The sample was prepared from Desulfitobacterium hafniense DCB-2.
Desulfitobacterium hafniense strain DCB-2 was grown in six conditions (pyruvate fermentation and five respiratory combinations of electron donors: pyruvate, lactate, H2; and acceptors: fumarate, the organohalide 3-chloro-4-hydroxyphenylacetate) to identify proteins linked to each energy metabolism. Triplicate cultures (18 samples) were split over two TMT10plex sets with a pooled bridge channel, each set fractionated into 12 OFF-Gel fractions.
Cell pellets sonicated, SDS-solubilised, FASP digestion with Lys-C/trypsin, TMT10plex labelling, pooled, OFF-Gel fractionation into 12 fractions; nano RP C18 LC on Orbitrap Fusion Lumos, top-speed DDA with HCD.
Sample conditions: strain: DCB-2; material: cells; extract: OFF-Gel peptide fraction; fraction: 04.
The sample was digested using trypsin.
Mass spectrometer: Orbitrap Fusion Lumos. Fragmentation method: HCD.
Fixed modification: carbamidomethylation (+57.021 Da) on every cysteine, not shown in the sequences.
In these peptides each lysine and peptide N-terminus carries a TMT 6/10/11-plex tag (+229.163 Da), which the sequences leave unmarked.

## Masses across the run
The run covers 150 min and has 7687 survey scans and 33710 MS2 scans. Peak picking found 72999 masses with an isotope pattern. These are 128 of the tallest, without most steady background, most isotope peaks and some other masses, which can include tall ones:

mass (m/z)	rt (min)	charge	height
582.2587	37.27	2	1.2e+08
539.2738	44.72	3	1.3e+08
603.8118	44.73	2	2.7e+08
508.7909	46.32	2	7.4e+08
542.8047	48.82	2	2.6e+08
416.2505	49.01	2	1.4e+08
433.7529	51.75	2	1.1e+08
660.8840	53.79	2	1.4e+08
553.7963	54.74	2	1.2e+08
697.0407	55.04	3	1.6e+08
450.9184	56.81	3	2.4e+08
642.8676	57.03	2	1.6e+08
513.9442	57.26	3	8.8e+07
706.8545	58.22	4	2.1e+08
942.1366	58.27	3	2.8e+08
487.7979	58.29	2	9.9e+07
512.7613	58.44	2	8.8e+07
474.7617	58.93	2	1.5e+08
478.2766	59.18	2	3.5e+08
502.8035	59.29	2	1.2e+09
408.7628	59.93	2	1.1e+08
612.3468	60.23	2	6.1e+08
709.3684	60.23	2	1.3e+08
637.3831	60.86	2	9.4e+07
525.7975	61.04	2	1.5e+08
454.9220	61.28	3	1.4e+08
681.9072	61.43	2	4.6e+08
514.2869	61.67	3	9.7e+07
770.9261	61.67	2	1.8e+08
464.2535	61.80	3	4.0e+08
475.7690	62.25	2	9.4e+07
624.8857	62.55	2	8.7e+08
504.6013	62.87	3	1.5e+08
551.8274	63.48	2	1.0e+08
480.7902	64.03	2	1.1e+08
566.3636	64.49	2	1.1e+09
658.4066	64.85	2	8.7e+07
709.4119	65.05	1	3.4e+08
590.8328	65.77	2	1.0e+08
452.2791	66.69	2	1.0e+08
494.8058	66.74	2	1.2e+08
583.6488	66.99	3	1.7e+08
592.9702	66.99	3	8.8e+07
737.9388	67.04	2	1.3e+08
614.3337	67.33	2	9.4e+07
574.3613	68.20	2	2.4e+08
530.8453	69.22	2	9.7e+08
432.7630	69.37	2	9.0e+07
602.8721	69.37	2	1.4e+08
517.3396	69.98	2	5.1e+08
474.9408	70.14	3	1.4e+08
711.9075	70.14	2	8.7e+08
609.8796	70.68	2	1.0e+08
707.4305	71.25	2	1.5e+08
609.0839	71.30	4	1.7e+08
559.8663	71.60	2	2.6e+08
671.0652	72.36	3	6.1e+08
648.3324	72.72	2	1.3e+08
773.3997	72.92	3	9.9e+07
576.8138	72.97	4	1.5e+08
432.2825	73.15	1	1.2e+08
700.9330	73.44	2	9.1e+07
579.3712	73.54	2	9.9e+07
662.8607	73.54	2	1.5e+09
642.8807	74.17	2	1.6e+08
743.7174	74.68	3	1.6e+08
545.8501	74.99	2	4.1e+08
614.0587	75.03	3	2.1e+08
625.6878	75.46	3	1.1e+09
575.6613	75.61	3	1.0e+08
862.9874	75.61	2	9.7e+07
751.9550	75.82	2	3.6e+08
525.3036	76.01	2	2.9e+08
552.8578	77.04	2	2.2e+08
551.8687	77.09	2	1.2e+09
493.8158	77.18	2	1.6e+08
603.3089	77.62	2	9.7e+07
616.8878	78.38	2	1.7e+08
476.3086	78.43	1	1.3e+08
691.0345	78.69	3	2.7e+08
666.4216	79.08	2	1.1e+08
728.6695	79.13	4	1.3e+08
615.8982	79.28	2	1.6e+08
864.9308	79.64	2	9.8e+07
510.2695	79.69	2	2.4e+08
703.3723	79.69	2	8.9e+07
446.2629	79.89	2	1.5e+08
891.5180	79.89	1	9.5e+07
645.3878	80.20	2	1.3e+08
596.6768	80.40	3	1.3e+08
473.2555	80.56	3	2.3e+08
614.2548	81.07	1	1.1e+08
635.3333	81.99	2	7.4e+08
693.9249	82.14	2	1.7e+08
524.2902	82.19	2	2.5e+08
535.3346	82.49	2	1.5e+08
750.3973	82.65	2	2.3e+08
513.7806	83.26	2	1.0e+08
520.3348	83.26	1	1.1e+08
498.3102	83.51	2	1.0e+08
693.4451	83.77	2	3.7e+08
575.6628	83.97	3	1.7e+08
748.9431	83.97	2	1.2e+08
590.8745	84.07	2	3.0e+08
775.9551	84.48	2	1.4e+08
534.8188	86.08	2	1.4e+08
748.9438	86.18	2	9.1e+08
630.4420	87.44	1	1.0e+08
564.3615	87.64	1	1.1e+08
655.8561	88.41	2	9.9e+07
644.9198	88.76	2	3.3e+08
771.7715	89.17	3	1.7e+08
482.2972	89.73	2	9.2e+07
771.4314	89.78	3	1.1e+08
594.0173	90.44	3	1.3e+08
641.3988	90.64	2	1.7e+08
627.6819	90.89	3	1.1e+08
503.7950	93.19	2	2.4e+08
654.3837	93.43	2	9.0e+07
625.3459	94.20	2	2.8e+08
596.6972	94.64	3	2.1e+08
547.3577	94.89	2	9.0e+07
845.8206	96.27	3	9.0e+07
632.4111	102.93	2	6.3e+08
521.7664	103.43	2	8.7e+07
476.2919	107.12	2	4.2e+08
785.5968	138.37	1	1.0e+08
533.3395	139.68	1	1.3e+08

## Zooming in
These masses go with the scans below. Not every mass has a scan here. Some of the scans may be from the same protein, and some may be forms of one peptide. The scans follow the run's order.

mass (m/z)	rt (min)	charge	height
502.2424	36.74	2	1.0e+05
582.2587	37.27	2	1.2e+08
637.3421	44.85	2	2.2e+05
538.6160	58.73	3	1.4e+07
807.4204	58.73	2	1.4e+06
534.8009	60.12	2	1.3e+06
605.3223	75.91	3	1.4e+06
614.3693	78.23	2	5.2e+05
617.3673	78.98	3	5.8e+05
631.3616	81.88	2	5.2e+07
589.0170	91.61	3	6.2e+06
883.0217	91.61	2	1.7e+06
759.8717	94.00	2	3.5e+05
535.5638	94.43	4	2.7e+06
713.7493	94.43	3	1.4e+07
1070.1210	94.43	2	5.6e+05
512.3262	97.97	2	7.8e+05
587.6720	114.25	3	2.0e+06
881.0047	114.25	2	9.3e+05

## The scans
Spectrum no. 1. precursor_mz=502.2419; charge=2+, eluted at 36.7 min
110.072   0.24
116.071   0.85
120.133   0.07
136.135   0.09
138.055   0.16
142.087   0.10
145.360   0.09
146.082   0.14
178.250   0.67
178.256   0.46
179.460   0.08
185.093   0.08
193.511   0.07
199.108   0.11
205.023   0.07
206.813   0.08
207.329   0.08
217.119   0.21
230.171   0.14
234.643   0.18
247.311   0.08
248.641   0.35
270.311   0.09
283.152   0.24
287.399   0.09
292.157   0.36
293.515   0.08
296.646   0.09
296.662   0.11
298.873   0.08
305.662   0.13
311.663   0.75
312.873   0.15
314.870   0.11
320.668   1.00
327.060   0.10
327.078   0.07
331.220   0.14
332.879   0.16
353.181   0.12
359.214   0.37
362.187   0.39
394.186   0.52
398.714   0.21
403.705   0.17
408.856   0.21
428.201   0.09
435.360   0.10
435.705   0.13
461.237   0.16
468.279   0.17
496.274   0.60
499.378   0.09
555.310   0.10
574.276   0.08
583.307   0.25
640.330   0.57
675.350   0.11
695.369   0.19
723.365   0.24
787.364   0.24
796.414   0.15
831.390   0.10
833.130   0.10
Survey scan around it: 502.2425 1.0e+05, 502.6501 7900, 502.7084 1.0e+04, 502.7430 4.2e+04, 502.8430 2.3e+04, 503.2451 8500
Peak identities:
  110.07 immonium H
  116.07 y_1
  199.11 y_2-H2O
  217.12 y_2
  230.17 tag ion
  311.66 b_4-H2O(2+)
  320.67 b_4(2+)
  331.22 a_1
  359.21 b_1
  394.19 b_5(2+)
  435.71 b_6-H2O(2+)
  468.28 a_2
  496.27 b_2
  555.31 a_3
  583.31 b_3
  640.33 b_4
  723.37 b_5-CH4SO
  787.36 b_5
Candidate: EHSGM[Oxidation]TP
How sure: 0.99
Other candidates: none

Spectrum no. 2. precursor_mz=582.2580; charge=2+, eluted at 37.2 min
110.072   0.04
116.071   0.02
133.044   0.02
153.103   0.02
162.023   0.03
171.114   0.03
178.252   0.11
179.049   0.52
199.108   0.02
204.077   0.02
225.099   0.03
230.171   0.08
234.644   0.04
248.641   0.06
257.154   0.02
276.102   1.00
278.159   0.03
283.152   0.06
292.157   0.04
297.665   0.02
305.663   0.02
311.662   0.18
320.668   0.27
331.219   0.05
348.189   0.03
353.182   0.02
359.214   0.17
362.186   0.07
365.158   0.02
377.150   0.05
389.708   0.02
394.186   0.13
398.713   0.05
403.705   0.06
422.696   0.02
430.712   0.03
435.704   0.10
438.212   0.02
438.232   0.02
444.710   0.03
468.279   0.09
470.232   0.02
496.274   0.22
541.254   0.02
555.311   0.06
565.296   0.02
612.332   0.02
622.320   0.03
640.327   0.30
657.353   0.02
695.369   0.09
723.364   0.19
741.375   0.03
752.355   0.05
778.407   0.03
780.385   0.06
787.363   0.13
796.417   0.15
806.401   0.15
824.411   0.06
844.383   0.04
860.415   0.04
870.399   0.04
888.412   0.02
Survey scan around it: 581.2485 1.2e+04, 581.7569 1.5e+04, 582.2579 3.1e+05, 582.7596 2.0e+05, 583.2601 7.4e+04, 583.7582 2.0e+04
Compared with scan 1, the neutral mass is about 160.03 Da heavier. The peaks in common include scan 1's b_1, b_2, b_4, b_4(2+), b_5 and b_5(2+). Shifted by that mass: scan 1's y_1 to 276.10 (y_2 here), y_2 to 377.15 (y_3 here).
Peak identities:
  110.07 immonium H
  133.04 immonium C(cam)
  171.11 int. TP-CO
  179.05 y_1
  199.11 int. TP
  225.10 int. HS
  230.17 tag ion
  276.10 y_2
  311.66 b_4-H2O(2+)
  320.67 b_4(2+)
  331.22 a_1
  359.21 b_1
  377.15 y_3
  394.19 b_5(2+)
  435.70 b_6-H2O(2+)
  444.71 b_6(2+)
  468.28 a_2
  496.27 b_2
  555.31 a_3
  565.30 b_3-H2O
  612.33 a_4
  622.32 b_4-H2O
  640.33 b_4
  723.36 b_5-CH4SO
  787.36 b_5
  824.41 b_6-CH4SO
  860.42 a_6
  870.40 b_6-H2O
  888.41 b_6
Candidate: EHSGM[Oxidation]TPC
How sure: 0.99
Other candidates: none

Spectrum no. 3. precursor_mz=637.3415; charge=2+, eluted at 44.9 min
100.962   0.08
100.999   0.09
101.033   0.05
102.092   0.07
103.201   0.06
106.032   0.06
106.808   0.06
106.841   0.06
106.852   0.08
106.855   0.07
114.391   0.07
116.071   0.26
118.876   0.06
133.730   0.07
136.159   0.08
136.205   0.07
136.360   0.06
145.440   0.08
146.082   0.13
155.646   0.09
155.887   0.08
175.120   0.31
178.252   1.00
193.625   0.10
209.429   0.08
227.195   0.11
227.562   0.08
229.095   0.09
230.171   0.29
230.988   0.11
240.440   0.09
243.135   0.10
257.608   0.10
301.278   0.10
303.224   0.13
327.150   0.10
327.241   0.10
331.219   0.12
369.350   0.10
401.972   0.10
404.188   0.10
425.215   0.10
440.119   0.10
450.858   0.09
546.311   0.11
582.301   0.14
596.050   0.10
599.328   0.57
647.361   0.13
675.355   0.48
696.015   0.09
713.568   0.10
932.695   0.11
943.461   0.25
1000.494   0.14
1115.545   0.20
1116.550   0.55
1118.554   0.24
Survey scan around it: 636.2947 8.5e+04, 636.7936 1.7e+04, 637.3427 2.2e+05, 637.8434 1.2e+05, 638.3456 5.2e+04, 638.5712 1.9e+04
Peak identities:
  175.12 y_1
  229.10 int. GGN
  230.17 tag ion
  303.22 a_1
  331.22 b_1
  425.22 int. PGGNV
  546.31 b_4
  582.30 y_6-NH3
  599.33 y_6
  647.36 a_5
  675.36 b_5
  943.46 y_10
  1000.49 b_9
Candidate: TGSAEPGGNVR
How sure: 0.98
Other candidates: none

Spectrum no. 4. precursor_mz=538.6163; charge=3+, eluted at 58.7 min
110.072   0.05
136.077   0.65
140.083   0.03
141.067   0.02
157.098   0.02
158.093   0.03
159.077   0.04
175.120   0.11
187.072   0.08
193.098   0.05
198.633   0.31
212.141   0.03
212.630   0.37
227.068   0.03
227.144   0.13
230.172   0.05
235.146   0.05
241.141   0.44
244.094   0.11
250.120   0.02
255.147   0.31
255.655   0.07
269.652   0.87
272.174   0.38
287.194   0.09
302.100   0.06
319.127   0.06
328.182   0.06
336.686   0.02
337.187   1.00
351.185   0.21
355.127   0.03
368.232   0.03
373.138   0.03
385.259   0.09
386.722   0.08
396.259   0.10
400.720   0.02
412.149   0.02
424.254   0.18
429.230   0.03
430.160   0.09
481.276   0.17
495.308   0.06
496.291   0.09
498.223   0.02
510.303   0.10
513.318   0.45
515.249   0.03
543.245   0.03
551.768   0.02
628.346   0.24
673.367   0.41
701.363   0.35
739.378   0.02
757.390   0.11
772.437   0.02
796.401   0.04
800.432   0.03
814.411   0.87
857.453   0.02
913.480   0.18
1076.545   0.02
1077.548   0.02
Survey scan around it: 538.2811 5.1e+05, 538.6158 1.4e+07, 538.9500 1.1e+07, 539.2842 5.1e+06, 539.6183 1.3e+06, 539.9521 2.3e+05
Peak identities:
  110.07 immonium H
  136.08 immonium Y
  157.10 int. VG
  158.09 y_1-NH3
  159.08 int. GE-CO
  175.12 y_1
  187.07 int. GE
  212.63 b_2(2+)
  230.17 tag ion
  241.14 b_3(2+)
  244.09 int. DQ
  255.15 y_2-NH3
  269.65 b_4(2+)
  272.17 y_2
  287.19 b_1
  302.10 int. GED
  351.19 b_5(2+)
  355.13 int. EDQ-H2O
  368.23 y_3-NH3
  373.14 int. EDQ
  385.26 y_3
  396.26 a_2
  400.72 b_6(2+)
  424.25 b_2
  429.23 b_7(2+)
  430.16 int. GEDQ
  481.28 b_3
  495.31 y_4-H2O
  496.29 y_4-NH3
  513.32 y_4
  628.35 y_5
  673.37 a_5
  701.36 b_5
  739.38 y_6-H2O
  757.39 y_6
  772.44 a_6
  796.40 y_7-H2O
  800.43 b_6
  814.41 y_7
  857.45 b_7
  913.48 y_8
  1076.55 y_9
  1077.55 y_9 M+1
Candidate: GHGGYVGEDQIPR
How sure: 0.99
Other candidates: none

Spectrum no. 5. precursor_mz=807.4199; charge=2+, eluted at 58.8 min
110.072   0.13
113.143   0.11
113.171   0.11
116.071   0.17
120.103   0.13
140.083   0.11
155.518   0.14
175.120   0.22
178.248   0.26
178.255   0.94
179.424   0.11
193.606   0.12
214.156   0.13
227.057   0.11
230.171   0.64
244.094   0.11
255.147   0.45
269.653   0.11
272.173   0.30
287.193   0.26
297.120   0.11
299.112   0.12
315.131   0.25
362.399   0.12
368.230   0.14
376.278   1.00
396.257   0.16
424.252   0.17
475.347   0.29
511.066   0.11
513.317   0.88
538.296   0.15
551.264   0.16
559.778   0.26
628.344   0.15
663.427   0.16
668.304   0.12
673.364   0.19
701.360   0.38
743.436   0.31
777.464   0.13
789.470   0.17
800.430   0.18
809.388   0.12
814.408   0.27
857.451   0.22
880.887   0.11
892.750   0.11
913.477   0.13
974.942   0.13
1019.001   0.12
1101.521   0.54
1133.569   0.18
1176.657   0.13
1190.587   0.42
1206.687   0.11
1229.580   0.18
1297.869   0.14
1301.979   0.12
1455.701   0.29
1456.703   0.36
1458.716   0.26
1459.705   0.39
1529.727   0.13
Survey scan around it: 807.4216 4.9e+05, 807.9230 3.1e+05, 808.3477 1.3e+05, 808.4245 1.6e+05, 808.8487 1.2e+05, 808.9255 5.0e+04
Same neutral mass as scan 4, at another charge and at about the same time. Shared peaks include scan 4's b_6, b_7, y_1, y_2, y_4, y_5, y_7 and y_8.
Peak identities:
  110.07 immonium H
  175.12 y_1
  230.17 tag ion
  255.15 y_2-NH3
  272.17 y_2
  287.19 b_1
  368.23 y_3-NH3
  396.26 a_2
  424.25 b_2
  513.32 y_4
  538.30 b_4
  551.26 b_9(2+)
  628.34 y_5
  673.36 a_5
  701.36 b_5
  800.43 b_6
  814.41 y_7
  857.45 b_7
  913.48 y_8
  1101.52 b_9
  1133.57 y_10
  1190.59 y_11
  1229.58 b_10
Candidate: GHGGYVGEDQIPR
How sure: 0.99
Other candidates: none

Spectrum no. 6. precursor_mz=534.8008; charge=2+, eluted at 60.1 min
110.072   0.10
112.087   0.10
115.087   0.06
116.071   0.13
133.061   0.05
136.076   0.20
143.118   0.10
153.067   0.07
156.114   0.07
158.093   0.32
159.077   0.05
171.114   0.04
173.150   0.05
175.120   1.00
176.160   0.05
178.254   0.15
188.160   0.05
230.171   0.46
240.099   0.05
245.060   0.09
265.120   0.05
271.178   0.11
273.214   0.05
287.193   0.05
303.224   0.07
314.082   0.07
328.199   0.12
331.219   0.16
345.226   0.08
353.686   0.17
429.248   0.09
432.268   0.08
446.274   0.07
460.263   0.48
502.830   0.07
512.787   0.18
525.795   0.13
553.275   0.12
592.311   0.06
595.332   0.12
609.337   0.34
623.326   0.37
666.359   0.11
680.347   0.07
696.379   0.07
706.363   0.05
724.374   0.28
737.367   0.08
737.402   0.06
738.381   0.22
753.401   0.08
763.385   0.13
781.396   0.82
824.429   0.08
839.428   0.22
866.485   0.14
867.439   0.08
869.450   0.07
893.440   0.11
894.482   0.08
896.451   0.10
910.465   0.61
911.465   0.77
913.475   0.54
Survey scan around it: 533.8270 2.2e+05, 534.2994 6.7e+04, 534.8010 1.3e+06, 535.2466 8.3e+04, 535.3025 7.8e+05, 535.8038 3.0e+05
Peak identities:
  112.09 immonium R-NH3
  136.08 immonium Y
  143.12 int. GL-CO
  158.09 y_1-NH3
  159.08 int. TG
  171.11 int. GL
  175.12 y_1
  230.17 tag ion
  265.12 int. YT
  271.18 y_2-NH3
  303.22 a_1
  328.20 y_3-NH3
  331.22 b_1
  345.23 y_3
  429.25 y_4-NH3
  432.27 a_2
  446.27 y_4
  460.26 b_2
  525.80 prec-H2O(2+)
  592.31 y_5-NH3
  595.33 a_3
  609.34 y_5
  623.33 b_3
  696.38 a_4
  706.36 b_4-H2O
  724.37 b_4
  738.38 y_6
  753.40 a_5
  763.39 b_5-H2O
  781.40 b_5
  866.49 a_6
  894.48 b_6
Candidate: TEYTGLR
How sure: 0.99
Other candidates: none

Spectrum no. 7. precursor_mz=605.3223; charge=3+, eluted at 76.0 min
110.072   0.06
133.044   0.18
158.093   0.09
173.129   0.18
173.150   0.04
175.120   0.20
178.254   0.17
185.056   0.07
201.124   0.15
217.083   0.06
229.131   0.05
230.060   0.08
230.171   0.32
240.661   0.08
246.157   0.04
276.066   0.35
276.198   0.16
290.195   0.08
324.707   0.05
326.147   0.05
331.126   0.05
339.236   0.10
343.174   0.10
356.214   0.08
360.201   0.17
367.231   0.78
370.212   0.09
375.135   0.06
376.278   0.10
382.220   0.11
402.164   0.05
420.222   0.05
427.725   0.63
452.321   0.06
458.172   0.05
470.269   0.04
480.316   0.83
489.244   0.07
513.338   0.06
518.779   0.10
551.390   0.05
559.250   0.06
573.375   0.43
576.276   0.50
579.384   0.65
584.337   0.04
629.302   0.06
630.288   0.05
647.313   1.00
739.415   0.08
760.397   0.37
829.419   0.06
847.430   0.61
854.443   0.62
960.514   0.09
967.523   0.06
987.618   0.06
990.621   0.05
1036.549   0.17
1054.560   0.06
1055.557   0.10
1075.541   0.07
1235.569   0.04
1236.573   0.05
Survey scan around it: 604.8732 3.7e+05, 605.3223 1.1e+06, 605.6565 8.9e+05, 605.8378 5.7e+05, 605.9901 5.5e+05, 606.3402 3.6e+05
Peak identities:
  110.07 immonium H
  133.04 immonium C(cam)
  158.09 y_1-NH3
  173.13 int. LS-CO
  175.12 y_1
  201.12 int. LS
  217.08 int. SE
  229.13 y_2-NH3
  230.17 tag ion
  240.66 b_2(2+)
  246.16 y_2
  276.07 int. CD
  290.20 b_3(2+)
  331.13 int. SEN
  339.24 a_1
  343.17 y_3-NH3
  360.20 y_3
  367.23 b_1
  370.21 b_4(2+)
  375.14 int. VCD
  402.16 int. ASEN
  427.73 b_5(2+)
  452.32 a_2
  480.32 b_2
  489.24 y_4
  518.78 b_7-H2O(2+)
  551.39 a_3
  559.25 y_5-NH3
  576.28 y_5
  579.38 b_3
  629.30 y_6-H2O
  630.29 y_6-NH3
  647.31 y_6
  739.42 b_4
  760.40 y_7
  829.42 y_8-H2O
  847.43 y_8
  854.44 b_5
  960.51 y_9
  967.52 b_6
  1036.55 b_7-H2O
  1054.56 b_7
  1075.54 y_10
  1235.57 y_11
  1236.57 y_11 M+1
Candidate: HLVCDLSIASENAR
How sure: 0.99
Other candidates: none

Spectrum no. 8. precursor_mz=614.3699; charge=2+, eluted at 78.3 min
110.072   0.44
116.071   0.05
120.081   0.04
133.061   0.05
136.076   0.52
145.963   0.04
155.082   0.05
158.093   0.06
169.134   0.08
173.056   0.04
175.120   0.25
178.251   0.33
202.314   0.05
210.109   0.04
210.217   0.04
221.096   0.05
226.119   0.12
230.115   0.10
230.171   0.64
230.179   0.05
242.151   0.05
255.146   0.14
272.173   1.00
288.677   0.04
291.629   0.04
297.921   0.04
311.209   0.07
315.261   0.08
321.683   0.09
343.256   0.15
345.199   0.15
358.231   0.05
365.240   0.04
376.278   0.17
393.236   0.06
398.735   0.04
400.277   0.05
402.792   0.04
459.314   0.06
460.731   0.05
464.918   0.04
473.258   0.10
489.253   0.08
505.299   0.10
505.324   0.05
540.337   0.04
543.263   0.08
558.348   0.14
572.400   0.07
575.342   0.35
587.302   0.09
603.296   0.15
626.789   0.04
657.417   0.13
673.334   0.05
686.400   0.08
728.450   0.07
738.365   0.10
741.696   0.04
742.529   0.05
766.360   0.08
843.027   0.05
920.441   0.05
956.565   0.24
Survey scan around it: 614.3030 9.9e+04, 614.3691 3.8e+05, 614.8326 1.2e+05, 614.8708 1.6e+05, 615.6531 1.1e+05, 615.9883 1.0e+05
Peak identities:
  158.09 y_1-NH3
  175.12 y_1
  230.17 tag ion
  242.15 int. AVA
  255.15 y_2-NH3
  272.17 y_2
  315.26 a_1
  343.26 b_1
  400.28 b_2
  459.31 a_3
  540.34 b_4-H2O
  558.35 b_4
  657.42 b_5
  728.45 b_6
  956.57 b_8
Candidate: IGSAVAIDPR
How sure: 0.90
Other candidates: none

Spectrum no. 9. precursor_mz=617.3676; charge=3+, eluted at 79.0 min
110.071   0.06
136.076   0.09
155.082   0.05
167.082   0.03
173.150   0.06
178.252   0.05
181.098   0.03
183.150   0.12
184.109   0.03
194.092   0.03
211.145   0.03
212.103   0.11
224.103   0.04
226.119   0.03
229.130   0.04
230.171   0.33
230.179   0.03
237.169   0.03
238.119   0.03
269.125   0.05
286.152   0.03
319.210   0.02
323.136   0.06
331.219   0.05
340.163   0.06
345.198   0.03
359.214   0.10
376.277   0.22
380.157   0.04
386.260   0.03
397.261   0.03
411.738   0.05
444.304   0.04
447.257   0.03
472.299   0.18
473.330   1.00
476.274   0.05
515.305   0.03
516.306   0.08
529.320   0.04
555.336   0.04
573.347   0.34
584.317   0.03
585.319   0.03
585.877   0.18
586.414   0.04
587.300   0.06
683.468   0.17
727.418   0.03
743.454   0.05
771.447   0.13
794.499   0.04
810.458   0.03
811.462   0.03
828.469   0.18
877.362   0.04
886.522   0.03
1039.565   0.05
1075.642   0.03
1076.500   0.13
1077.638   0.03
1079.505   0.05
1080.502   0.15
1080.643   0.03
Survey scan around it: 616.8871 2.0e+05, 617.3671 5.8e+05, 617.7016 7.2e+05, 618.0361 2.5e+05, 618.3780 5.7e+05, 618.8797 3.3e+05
Peak identities:
  155.08 int. GP
  183.15 int. PI-CO
  184.11 int. PN-CO
  211.15 int. PI
  212.10 int. PN
  226.12 int. QP
  230.17 tag ion
  237.17 y_2(2+)
  269.13 int. GPN
  331.22 a_1
  340.16 int. PNQ
  359.21 b_1
  376.28 y_1
  444.30 a_2
  472.30 b_2
  473.33 y_2
  555.34 b_3-H2O
  573.35 b_3
  586.41 y_3
  683.47 y_4
  743.45 a_5
  771.45 b_5
  794.50 y_5-NH3
  810.46 b_6-H2O
  828.47 b_6
  1039.57 b_8
Candidate: EITPTGPNQPIPK
How sure: 0.99
Other candidates: none

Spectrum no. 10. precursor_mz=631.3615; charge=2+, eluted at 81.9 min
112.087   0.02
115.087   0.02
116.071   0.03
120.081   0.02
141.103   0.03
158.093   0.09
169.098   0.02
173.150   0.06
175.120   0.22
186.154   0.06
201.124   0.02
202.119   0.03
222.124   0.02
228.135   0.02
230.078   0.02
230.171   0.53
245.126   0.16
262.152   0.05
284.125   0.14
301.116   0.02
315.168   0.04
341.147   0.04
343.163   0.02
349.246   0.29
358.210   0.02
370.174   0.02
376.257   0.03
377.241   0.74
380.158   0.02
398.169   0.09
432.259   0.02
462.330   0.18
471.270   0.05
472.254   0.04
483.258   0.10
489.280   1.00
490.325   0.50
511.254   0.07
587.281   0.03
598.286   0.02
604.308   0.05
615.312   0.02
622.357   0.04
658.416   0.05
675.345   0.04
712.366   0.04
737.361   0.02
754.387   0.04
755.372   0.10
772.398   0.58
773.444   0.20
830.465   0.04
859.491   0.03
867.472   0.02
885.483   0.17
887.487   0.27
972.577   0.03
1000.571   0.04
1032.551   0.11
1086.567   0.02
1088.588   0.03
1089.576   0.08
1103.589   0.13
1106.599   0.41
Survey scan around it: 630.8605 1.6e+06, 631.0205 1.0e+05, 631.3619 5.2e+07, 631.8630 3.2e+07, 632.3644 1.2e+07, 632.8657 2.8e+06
Peak identities:
  112.09 immonium R-NH3
  120.08 immonium F
  141.10 int. PA-CO
  158.09 y_1-NH3
  169.10 int. PA
  175.12 y_1
  201.12 int. IS
  228.14 int. GGI
  230.08 int. DGG
  230.17 tag ion
  245.13 y_2-NH3
  262.15 y_2
  284.13 int. PAD
  301.12 int. ADGG
  315.17 int. GGIS
  341.15 int. PADG
  343.16 int. DGGI
  349.25 a_1
  358.21 y_3-NH3
  377.24 b_1
  398.17 int. PADGG
  432.26 y_4
  462.33 a_2
  471.27 y_5-H2O
  472.25 y_5-NH3
  489.28 y_5
  490.33 b_2
  511.25 int. PADGGI
  587.28 y_6-NH3
  604.31 y_6
  622.36 prec-H2O(2+)
  658.42 b_4
  675.35 y_7
  754.39 y_8-H2O
  755.37 y_8-NH3
  772.40 y_8
  773.44 b_5
  830.47 b_6
  859.49 a_7
  867.47 y_9-H2O
  885.48 y_9
  887.49 b_7
  972.58 a_8
  1000.57 b_8
Candidate: FIPADGGISR
How sure: 0.99
Other candidates: none

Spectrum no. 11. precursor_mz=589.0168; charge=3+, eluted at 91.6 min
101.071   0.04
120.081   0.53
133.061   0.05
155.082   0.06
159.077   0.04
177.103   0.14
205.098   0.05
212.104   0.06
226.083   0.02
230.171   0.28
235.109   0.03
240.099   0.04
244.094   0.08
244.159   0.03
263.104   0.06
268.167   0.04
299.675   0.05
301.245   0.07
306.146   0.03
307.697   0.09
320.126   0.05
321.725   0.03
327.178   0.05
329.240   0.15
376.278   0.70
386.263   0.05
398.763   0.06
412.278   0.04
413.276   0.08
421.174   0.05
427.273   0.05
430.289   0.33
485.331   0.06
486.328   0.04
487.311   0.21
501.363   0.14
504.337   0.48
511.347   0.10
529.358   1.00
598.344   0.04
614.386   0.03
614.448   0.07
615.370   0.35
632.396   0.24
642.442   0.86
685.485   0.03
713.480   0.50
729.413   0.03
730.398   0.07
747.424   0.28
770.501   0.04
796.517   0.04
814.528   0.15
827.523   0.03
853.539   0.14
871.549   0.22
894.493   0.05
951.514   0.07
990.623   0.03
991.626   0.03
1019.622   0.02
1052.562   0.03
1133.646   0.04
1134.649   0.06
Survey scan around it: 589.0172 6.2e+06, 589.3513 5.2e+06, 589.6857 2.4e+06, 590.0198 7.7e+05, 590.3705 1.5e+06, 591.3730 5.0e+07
Peak identities:
  101.07 immonium Q
  120.08 immonium F
  159.08 int. TG
  177.10 int. GF-CO
  205.10 int. GF
  230.17 tag ion
  235.11 int. FD-CO
  244.09 int. DQ
  244.16 y_2-NH3(2+)
  263.10 int. FD
  301.25 a_1
  306.15 int. TGF
  320.13 int. GFD
  329.24 b_1
  376.28 y_1
  412.28 b_2-H2O
  421.17 int. TGFD
  430.29 b_2
  486.33 y_2-H2O
  487.31 y_2-NH3
  501.36 a_3
  504.34 y_2
  511.35 b_3-H2O
  529.36 b_3
  614.39 y_3-H2O
  614.45 a_4
  615.37 y_3-NH3
  632.40 y_3
  642.44 b_4
  685.49 a_5
  713.48 b_5
  729.41 y_4-H2O
  730.40 y_4-NH3
  747.42 y_4
  796.52 b_6-H2O
  814.53 b_6
  853.54 b_7-H2O
  871.55 b_7
  894.49 y_5
  951.51 y_6
  1052.56 y_7
  1133.65 b_9
  1134.65 b_9 M+1
Candidate: VTVIATGFDQQK
How sure: 0.99
Other candidates: none

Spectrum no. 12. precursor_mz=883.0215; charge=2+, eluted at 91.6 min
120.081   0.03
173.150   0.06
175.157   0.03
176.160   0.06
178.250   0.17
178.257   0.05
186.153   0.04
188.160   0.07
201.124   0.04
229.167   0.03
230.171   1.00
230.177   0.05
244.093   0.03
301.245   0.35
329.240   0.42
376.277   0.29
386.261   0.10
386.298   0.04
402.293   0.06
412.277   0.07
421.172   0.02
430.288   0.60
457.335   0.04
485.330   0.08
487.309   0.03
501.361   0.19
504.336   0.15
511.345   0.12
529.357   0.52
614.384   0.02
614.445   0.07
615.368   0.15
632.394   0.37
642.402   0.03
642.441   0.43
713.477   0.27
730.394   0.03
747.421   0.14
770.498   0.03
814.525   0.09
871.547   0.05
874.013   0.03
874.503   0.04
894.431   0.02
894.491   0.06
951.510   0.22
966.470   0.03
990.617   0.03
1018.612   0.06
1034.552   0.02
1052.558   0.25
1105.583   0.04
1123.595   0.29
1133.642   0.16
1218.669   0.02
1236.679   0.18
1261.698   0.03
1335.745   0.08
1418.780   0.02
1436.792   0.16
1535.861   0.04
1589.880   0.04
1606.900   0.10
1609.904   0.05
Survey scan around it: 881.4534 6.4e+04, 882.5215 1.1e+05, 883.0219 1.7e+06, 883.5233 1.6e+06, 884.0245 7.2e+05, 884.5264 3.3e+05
The same neutral mass as scan 11, at another charge and at about the same time. Recurring here: scan 11's b_9, y_1, y_2, y_3, y_4, y_5, y_6 and y_7.
Peak identities:
  120.08 immonium F
  201.12 int. TV
  230.17 tag ion
  244.09 int. DQ
  301.25 a_1
  329.24 b_1
  376.28 y_1
  402.29 a_2
  412.28 b_2-H2O
  421.17 int. TGFD
  430.29 b_2
  487.31 y_2-NH3
  501.36 a_3
  504.34 y_2
  511.35 b_3-H2O
  529.36 b_3
  614.38 y_3-H2O
  614.45 a_4
  615.37 y_3-NH3
  632.39 y_3
  642.44 b_4
  713.48 b_5
  730.39 y_4-NH3
  747.42 y_4
  814.53 b_6
  871.55 b_7
  874.01 prec-H2O(2+)
  874.50 prec-NH3(2+)
  894.49 y_5
  951.51 y_6
  990.62 a_8
  1018.61 b_8
  1034.55 y_7-H2O
  1052.56 y_7
  1105.58 y_8-H2O
  1123.60 y_8
  1133.64 b_9
  1218.67 y_9-H2O
  1236.68 y_9
  1261.70 b_10
  1335.75 y_10
  1418.78 y_11-H2O
  1436.79 y_11
Candidate: VTVIATGFDQQK
How sure: 0.99
Other candidates: none

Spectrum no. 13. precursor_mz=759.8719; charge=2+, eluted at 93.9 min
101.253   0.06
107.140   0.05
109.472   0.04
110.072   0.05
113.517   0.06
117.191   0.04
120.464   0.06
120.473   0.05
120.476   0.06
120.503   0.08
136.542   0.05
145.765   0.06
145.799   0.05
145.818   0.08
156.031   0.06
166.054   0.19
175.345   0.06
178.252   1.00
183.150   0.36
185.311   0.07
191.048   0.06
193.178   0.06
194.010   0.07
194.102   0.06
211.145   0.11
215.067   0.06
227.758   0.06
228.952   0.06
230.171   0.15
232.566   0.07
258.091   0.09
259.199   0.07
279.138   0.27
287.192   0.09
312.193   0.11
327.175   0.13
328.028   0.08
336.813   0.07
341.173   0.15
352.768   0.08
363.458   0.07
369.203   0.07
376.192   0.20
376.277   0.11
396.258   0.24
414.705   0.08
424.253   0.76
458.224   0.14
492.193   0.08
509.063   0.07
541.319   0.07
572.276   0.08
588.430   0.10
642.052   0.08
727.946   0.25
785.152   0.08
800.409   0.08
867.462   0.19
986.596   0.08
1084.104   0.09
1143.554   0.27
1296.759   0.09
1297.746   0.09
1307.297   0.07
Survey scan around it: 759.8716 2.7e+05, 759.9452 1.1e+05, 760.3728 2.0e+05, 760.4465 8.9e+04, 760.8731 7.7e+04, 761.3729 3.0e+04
Peak identities:
  110.07 immonium H
  166.05 y_1
  230.17 tag ion
  259.20 a_1
  279.14 y_2
  287.19 b_1
  312.19 y_3-CH4SO
  376.19 y_3
  396.26 a_2
  414.71 b_5(2+)
  424.25 b_2
  458.22 b_6(2+)
  492.19 int. PCFS
  572.28 b_8(2+)
  1143.55 b_8
Candidate: GHPCFSLDPLM[Oxidation]
How sure: 0.99
Other candidates: none

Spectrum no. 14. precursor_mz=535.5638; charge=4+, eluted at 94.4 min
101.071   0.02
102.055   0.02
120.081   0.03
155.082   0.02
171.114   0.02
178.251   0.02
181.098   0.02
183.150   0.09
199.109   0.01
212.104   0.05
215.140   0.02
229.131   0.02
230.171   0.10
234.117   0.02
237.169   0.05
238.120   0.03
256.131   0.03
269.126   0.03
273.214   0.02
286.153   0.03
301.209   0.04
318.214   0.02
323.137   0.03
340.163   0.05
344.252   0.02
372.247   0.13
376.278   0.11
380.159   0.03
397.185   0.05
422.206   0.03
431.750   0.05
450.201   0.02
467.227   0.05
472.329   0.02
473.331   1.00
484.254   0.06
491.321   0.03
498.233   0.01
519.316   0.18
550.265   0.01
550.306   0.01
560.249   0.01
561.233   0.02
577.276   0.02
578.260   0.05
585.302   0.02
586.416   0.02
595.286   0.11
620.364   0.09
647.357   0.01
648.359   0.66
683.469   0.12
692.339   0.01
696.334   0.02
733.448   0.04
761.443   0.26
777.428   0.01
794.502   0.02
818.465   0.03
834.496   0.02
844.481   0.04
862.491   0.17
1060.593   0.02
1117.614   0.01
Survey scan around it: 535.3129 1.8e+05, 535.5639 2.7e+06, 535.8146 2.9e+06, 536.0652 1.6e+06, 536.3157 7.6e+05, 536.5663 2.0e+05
Compared with scan 9, this peptide measures about 289.15 Da heavier. The peaks in common include scan 9's y_1, y_2, y_2(2+), y_3 and y_4. Shifted by that mass: that scan's b_1 to 648.36 (b_4 here), b_2 to 761.44 (b_5 here), b_3 to 862.49 (b_6 here), b_5 to 1060.59 (b_8 here), b_6 to 1117.61 (b_9 here).
Peak identities:
  101.07 immonium Q
  102.06 immonium E
  120.08 immonium F
  155.08 int. GP
  171.11 int. TP-CO
  181.10 int. TP-H2O
  199.11 int. TP
  212.10 int. PN
  215.14 int. IT
  230.17 tag ion
  237.17 y_2(2+)
  238.12 int. PTG-H2O
  256.13 int. PTG
  269.13 int. GPN
  273.21 a_1
  301.21 b_1
  340.16 int. PNQ
  344.25 a_2
  372.25 b_2
  376.28 y_1
  397.19 int. GPNQ
  467.23 int. PTGPN
  473.33 y_2
  491.32 a_3
  519.32 b_3
  586.42 y_3
  595.29 int. PTGPNQ
  620.36 a_4
  647.36 int. PNQPIP
  648.36 b_4
  683.47 y_4
  733.45 a_5
  761.44 b_5
  794.50 y_5-NH3
  834.50 a_6
  844.48 b_6-H2O
  862.49 b_6
  1060.59 b_8
  1117.61 b_9
Candidate: AAFEITPTGPNQPIPK
How sure: 0.99
Other candidates: none

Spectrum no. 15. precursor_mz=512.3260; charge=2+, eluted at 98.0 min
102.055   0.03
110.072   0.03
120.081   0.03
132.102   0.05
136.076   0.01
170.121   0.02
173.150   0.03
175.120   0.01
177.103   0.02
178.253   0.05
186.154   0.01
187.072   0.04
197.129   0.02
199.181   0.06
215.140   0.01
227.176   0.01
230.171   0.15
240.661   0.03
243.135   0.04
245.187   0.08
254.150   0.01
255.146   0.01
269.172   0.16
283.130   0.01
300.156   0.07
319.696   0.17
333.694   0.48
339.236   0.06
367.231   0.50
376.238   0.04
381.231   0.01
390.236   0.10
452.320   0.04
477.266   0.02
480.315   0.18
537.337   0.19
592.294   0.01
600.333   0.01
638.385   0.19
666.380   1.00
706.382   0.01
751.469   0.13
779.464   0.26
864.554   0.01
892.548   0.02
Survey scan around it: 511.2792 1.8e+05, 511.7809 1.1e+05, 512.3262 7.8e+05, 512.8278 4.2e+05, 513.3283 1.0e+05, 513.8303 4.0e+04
Peak identities:
  102.06 immonium E
  110.07 immonium H
  132.10 y_1
  187.07 int. GE
  215.14 int. EL-CO
  227.18 y_2-H2O
  230.17 tag ion
  243.14 int. EL
  245.19 y_2
  300.16 int. IGE
  333.69 b_4(2+)
  339.24 a_1
  367.23 b_1
  381.23 b_5-H2O(2+)
  390.24 b_5(2+)
  452.32 a_2
  480.32 b_2
  537.34 b_3
  638.39 a_4
  666.38 b_4
  751.47 a_5
  779.46 b_5
  864.55 a_6
  892.55 b_6
Candidate: HIGELLL
How sure: 0.98
Other candidates: none

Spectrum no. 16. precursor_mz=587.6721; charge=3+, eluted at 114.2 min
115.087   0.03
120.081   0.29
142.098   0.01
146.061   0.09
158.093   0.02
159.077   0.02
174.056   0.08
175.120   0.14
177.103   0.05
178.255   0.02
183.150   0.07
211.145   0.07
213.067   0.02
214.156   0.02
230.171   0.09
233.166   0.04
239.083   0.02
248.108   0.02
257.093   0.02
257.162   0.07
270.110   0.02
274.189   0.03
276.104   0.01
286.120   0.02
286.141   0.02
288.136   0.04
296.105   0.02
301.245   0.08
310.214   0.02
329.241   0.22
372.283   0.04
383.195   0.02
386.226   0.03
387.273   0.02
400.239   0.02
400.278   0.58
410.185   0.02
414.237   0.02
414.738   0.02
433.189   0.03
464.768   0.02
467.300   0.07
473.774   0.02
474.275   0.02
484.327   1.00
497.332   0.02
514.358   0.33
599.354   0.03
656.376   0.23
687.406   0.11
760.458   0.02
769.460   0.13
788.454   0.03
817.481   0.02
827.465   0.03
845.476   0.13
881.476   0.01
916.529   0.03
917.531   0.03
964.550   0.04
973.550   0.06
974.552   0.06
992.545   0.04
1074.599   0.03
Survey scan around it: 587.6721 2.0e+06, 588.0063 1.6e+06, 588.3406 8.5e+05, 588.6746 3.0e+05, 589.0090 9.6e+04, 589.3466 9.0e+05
Peak identities:
  120.08 immonium F
  158.09 y_1-NH3
  159.08 int. TG
  175.12 y_1
  183.15 int. PI-CO
  211.15 int. PI
  230.17 tag ion
  257.16 y_2-NH3
  270.11 int. GDP
  274.19 y_2
  286.14 int. LGD
  288.14 int. PW[Trp->Kynurenin]
  301.25 a_1
  310.21 int. PIV
  329.24 b_1
  372.28 a_2
  383.20 int. LGDP
  387.27 y_3
  400.28 b_2
  467.30 y_4-NH3
  484.33 y_4
  497.33 b_3
  599.35 y_5
  656.38 y_6
  687.41 b_4
  760.46 a_5
  769.46 y_7
  788.45 b_5
  817.48 a_6
  827.47 b_6-H2O
  845.48 b_6
  916.53 y_8
  917.53 y_8 M+1
  964.55 a_7
  973.55 y_9
  974.55 y_9 M+1
  992.55 b_7
  1074.60 y_10
Candidate: VAPW[Trp->Kynurenin]TGFLGDPIVR
How sure: 0.90
Other candidates: none

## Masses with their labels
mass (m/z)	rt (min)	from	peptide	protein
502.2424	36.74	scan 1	EHSGM[Oxidation]TP	CO-methylating acetyl-CoA synthase (B8FXA2)
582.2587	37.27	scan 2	EHSGM[Oxidation]TPC	CO-methylating acetyl-CoA synthase (B8FXA2)
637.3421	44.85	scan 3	TGSAEPGGNVR	Peptidoglycan glycosyltransferase (B8FS73)
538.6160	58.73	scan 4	GHGGYVGEDQIPR	menB
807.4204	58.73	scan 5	GHGGYVGEDQIPR	menB
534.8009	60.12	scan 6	TEYTGLR	nuoH
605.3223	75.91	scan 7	HLVCDLSIASENAR	menB
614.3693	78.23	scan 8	IGSAVAIDPR	Peptidoglycan glycosyltransferase (B8FS73)
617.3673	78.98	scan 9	EITPTGPNQPIPK	CO-methylating acetyl-CoA synthase (B8FXA2)
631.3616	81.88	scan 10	FIPADGGISR	CO-methylating acetyl-CoA synthase (B8FXA2)
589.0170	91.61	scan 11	VTVIATGFDQQK	ftsZ
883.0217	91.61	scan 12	VTVIATGFDQQK	ftsZ
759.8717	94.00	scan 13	GHPCFSLDPLM[Oxidation]	CO-methylating acetyl-CoA synthase (B8FXA2)
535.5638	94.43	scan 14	AAFEITPTGPNQPIPK	CO-methylating acetyl-CoA synthase (B8FXA2)
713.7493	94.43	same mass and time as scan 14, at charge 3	AAFEITPTGPNQPIPK	CO-methylating acetyl-CoA synthase (B8FXA2)
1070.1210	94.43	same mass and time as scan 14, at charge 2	AAFEITPTGPNQPIPK	CO-methylating acetyl-CoA synthase (B8FXA2)
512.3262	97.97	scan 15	HIGELLL	CO-methylating acetyl-CoA synthase (B8FXA2)
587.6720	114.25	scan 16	VAPW[Trp->Kynurenin]TGFLGDPIVR	CO-methylating acetyl-CoA synthase (B8FXA2)
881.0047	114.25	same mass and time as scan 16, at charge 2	VAPW[Trp->Kynurenin]TGFLGDPIVR	CO-methylating acetyl-CoA synthase (B8FXA2)

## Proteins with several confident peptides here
- Scans 1, 2, 9, 10, 13, 14, 15 and 16: 8 peptides of CO-methylating acetyl-CoA synthase (Dhaf_2797, B8FXA2). These scans cover residues 126-139, 440-446, 535-550, 614-621, 654-663 and 716-726 of its 726 residues.
- Scans 3 and 8: 2 peptides of Peptidoglycan glycosyltransferase (Dhaf_3845, B8FS73). These scans cover residues 152-161 and 410-420 of its 472 residues.
- Scans 4, 5 and 7: 2 peptides of 1,4-dihydroxy-2-naphthoyl-CoA synthase (menB, B8FTZ0). These scans cover residues 87-99 and 132-145 of its 279 residues.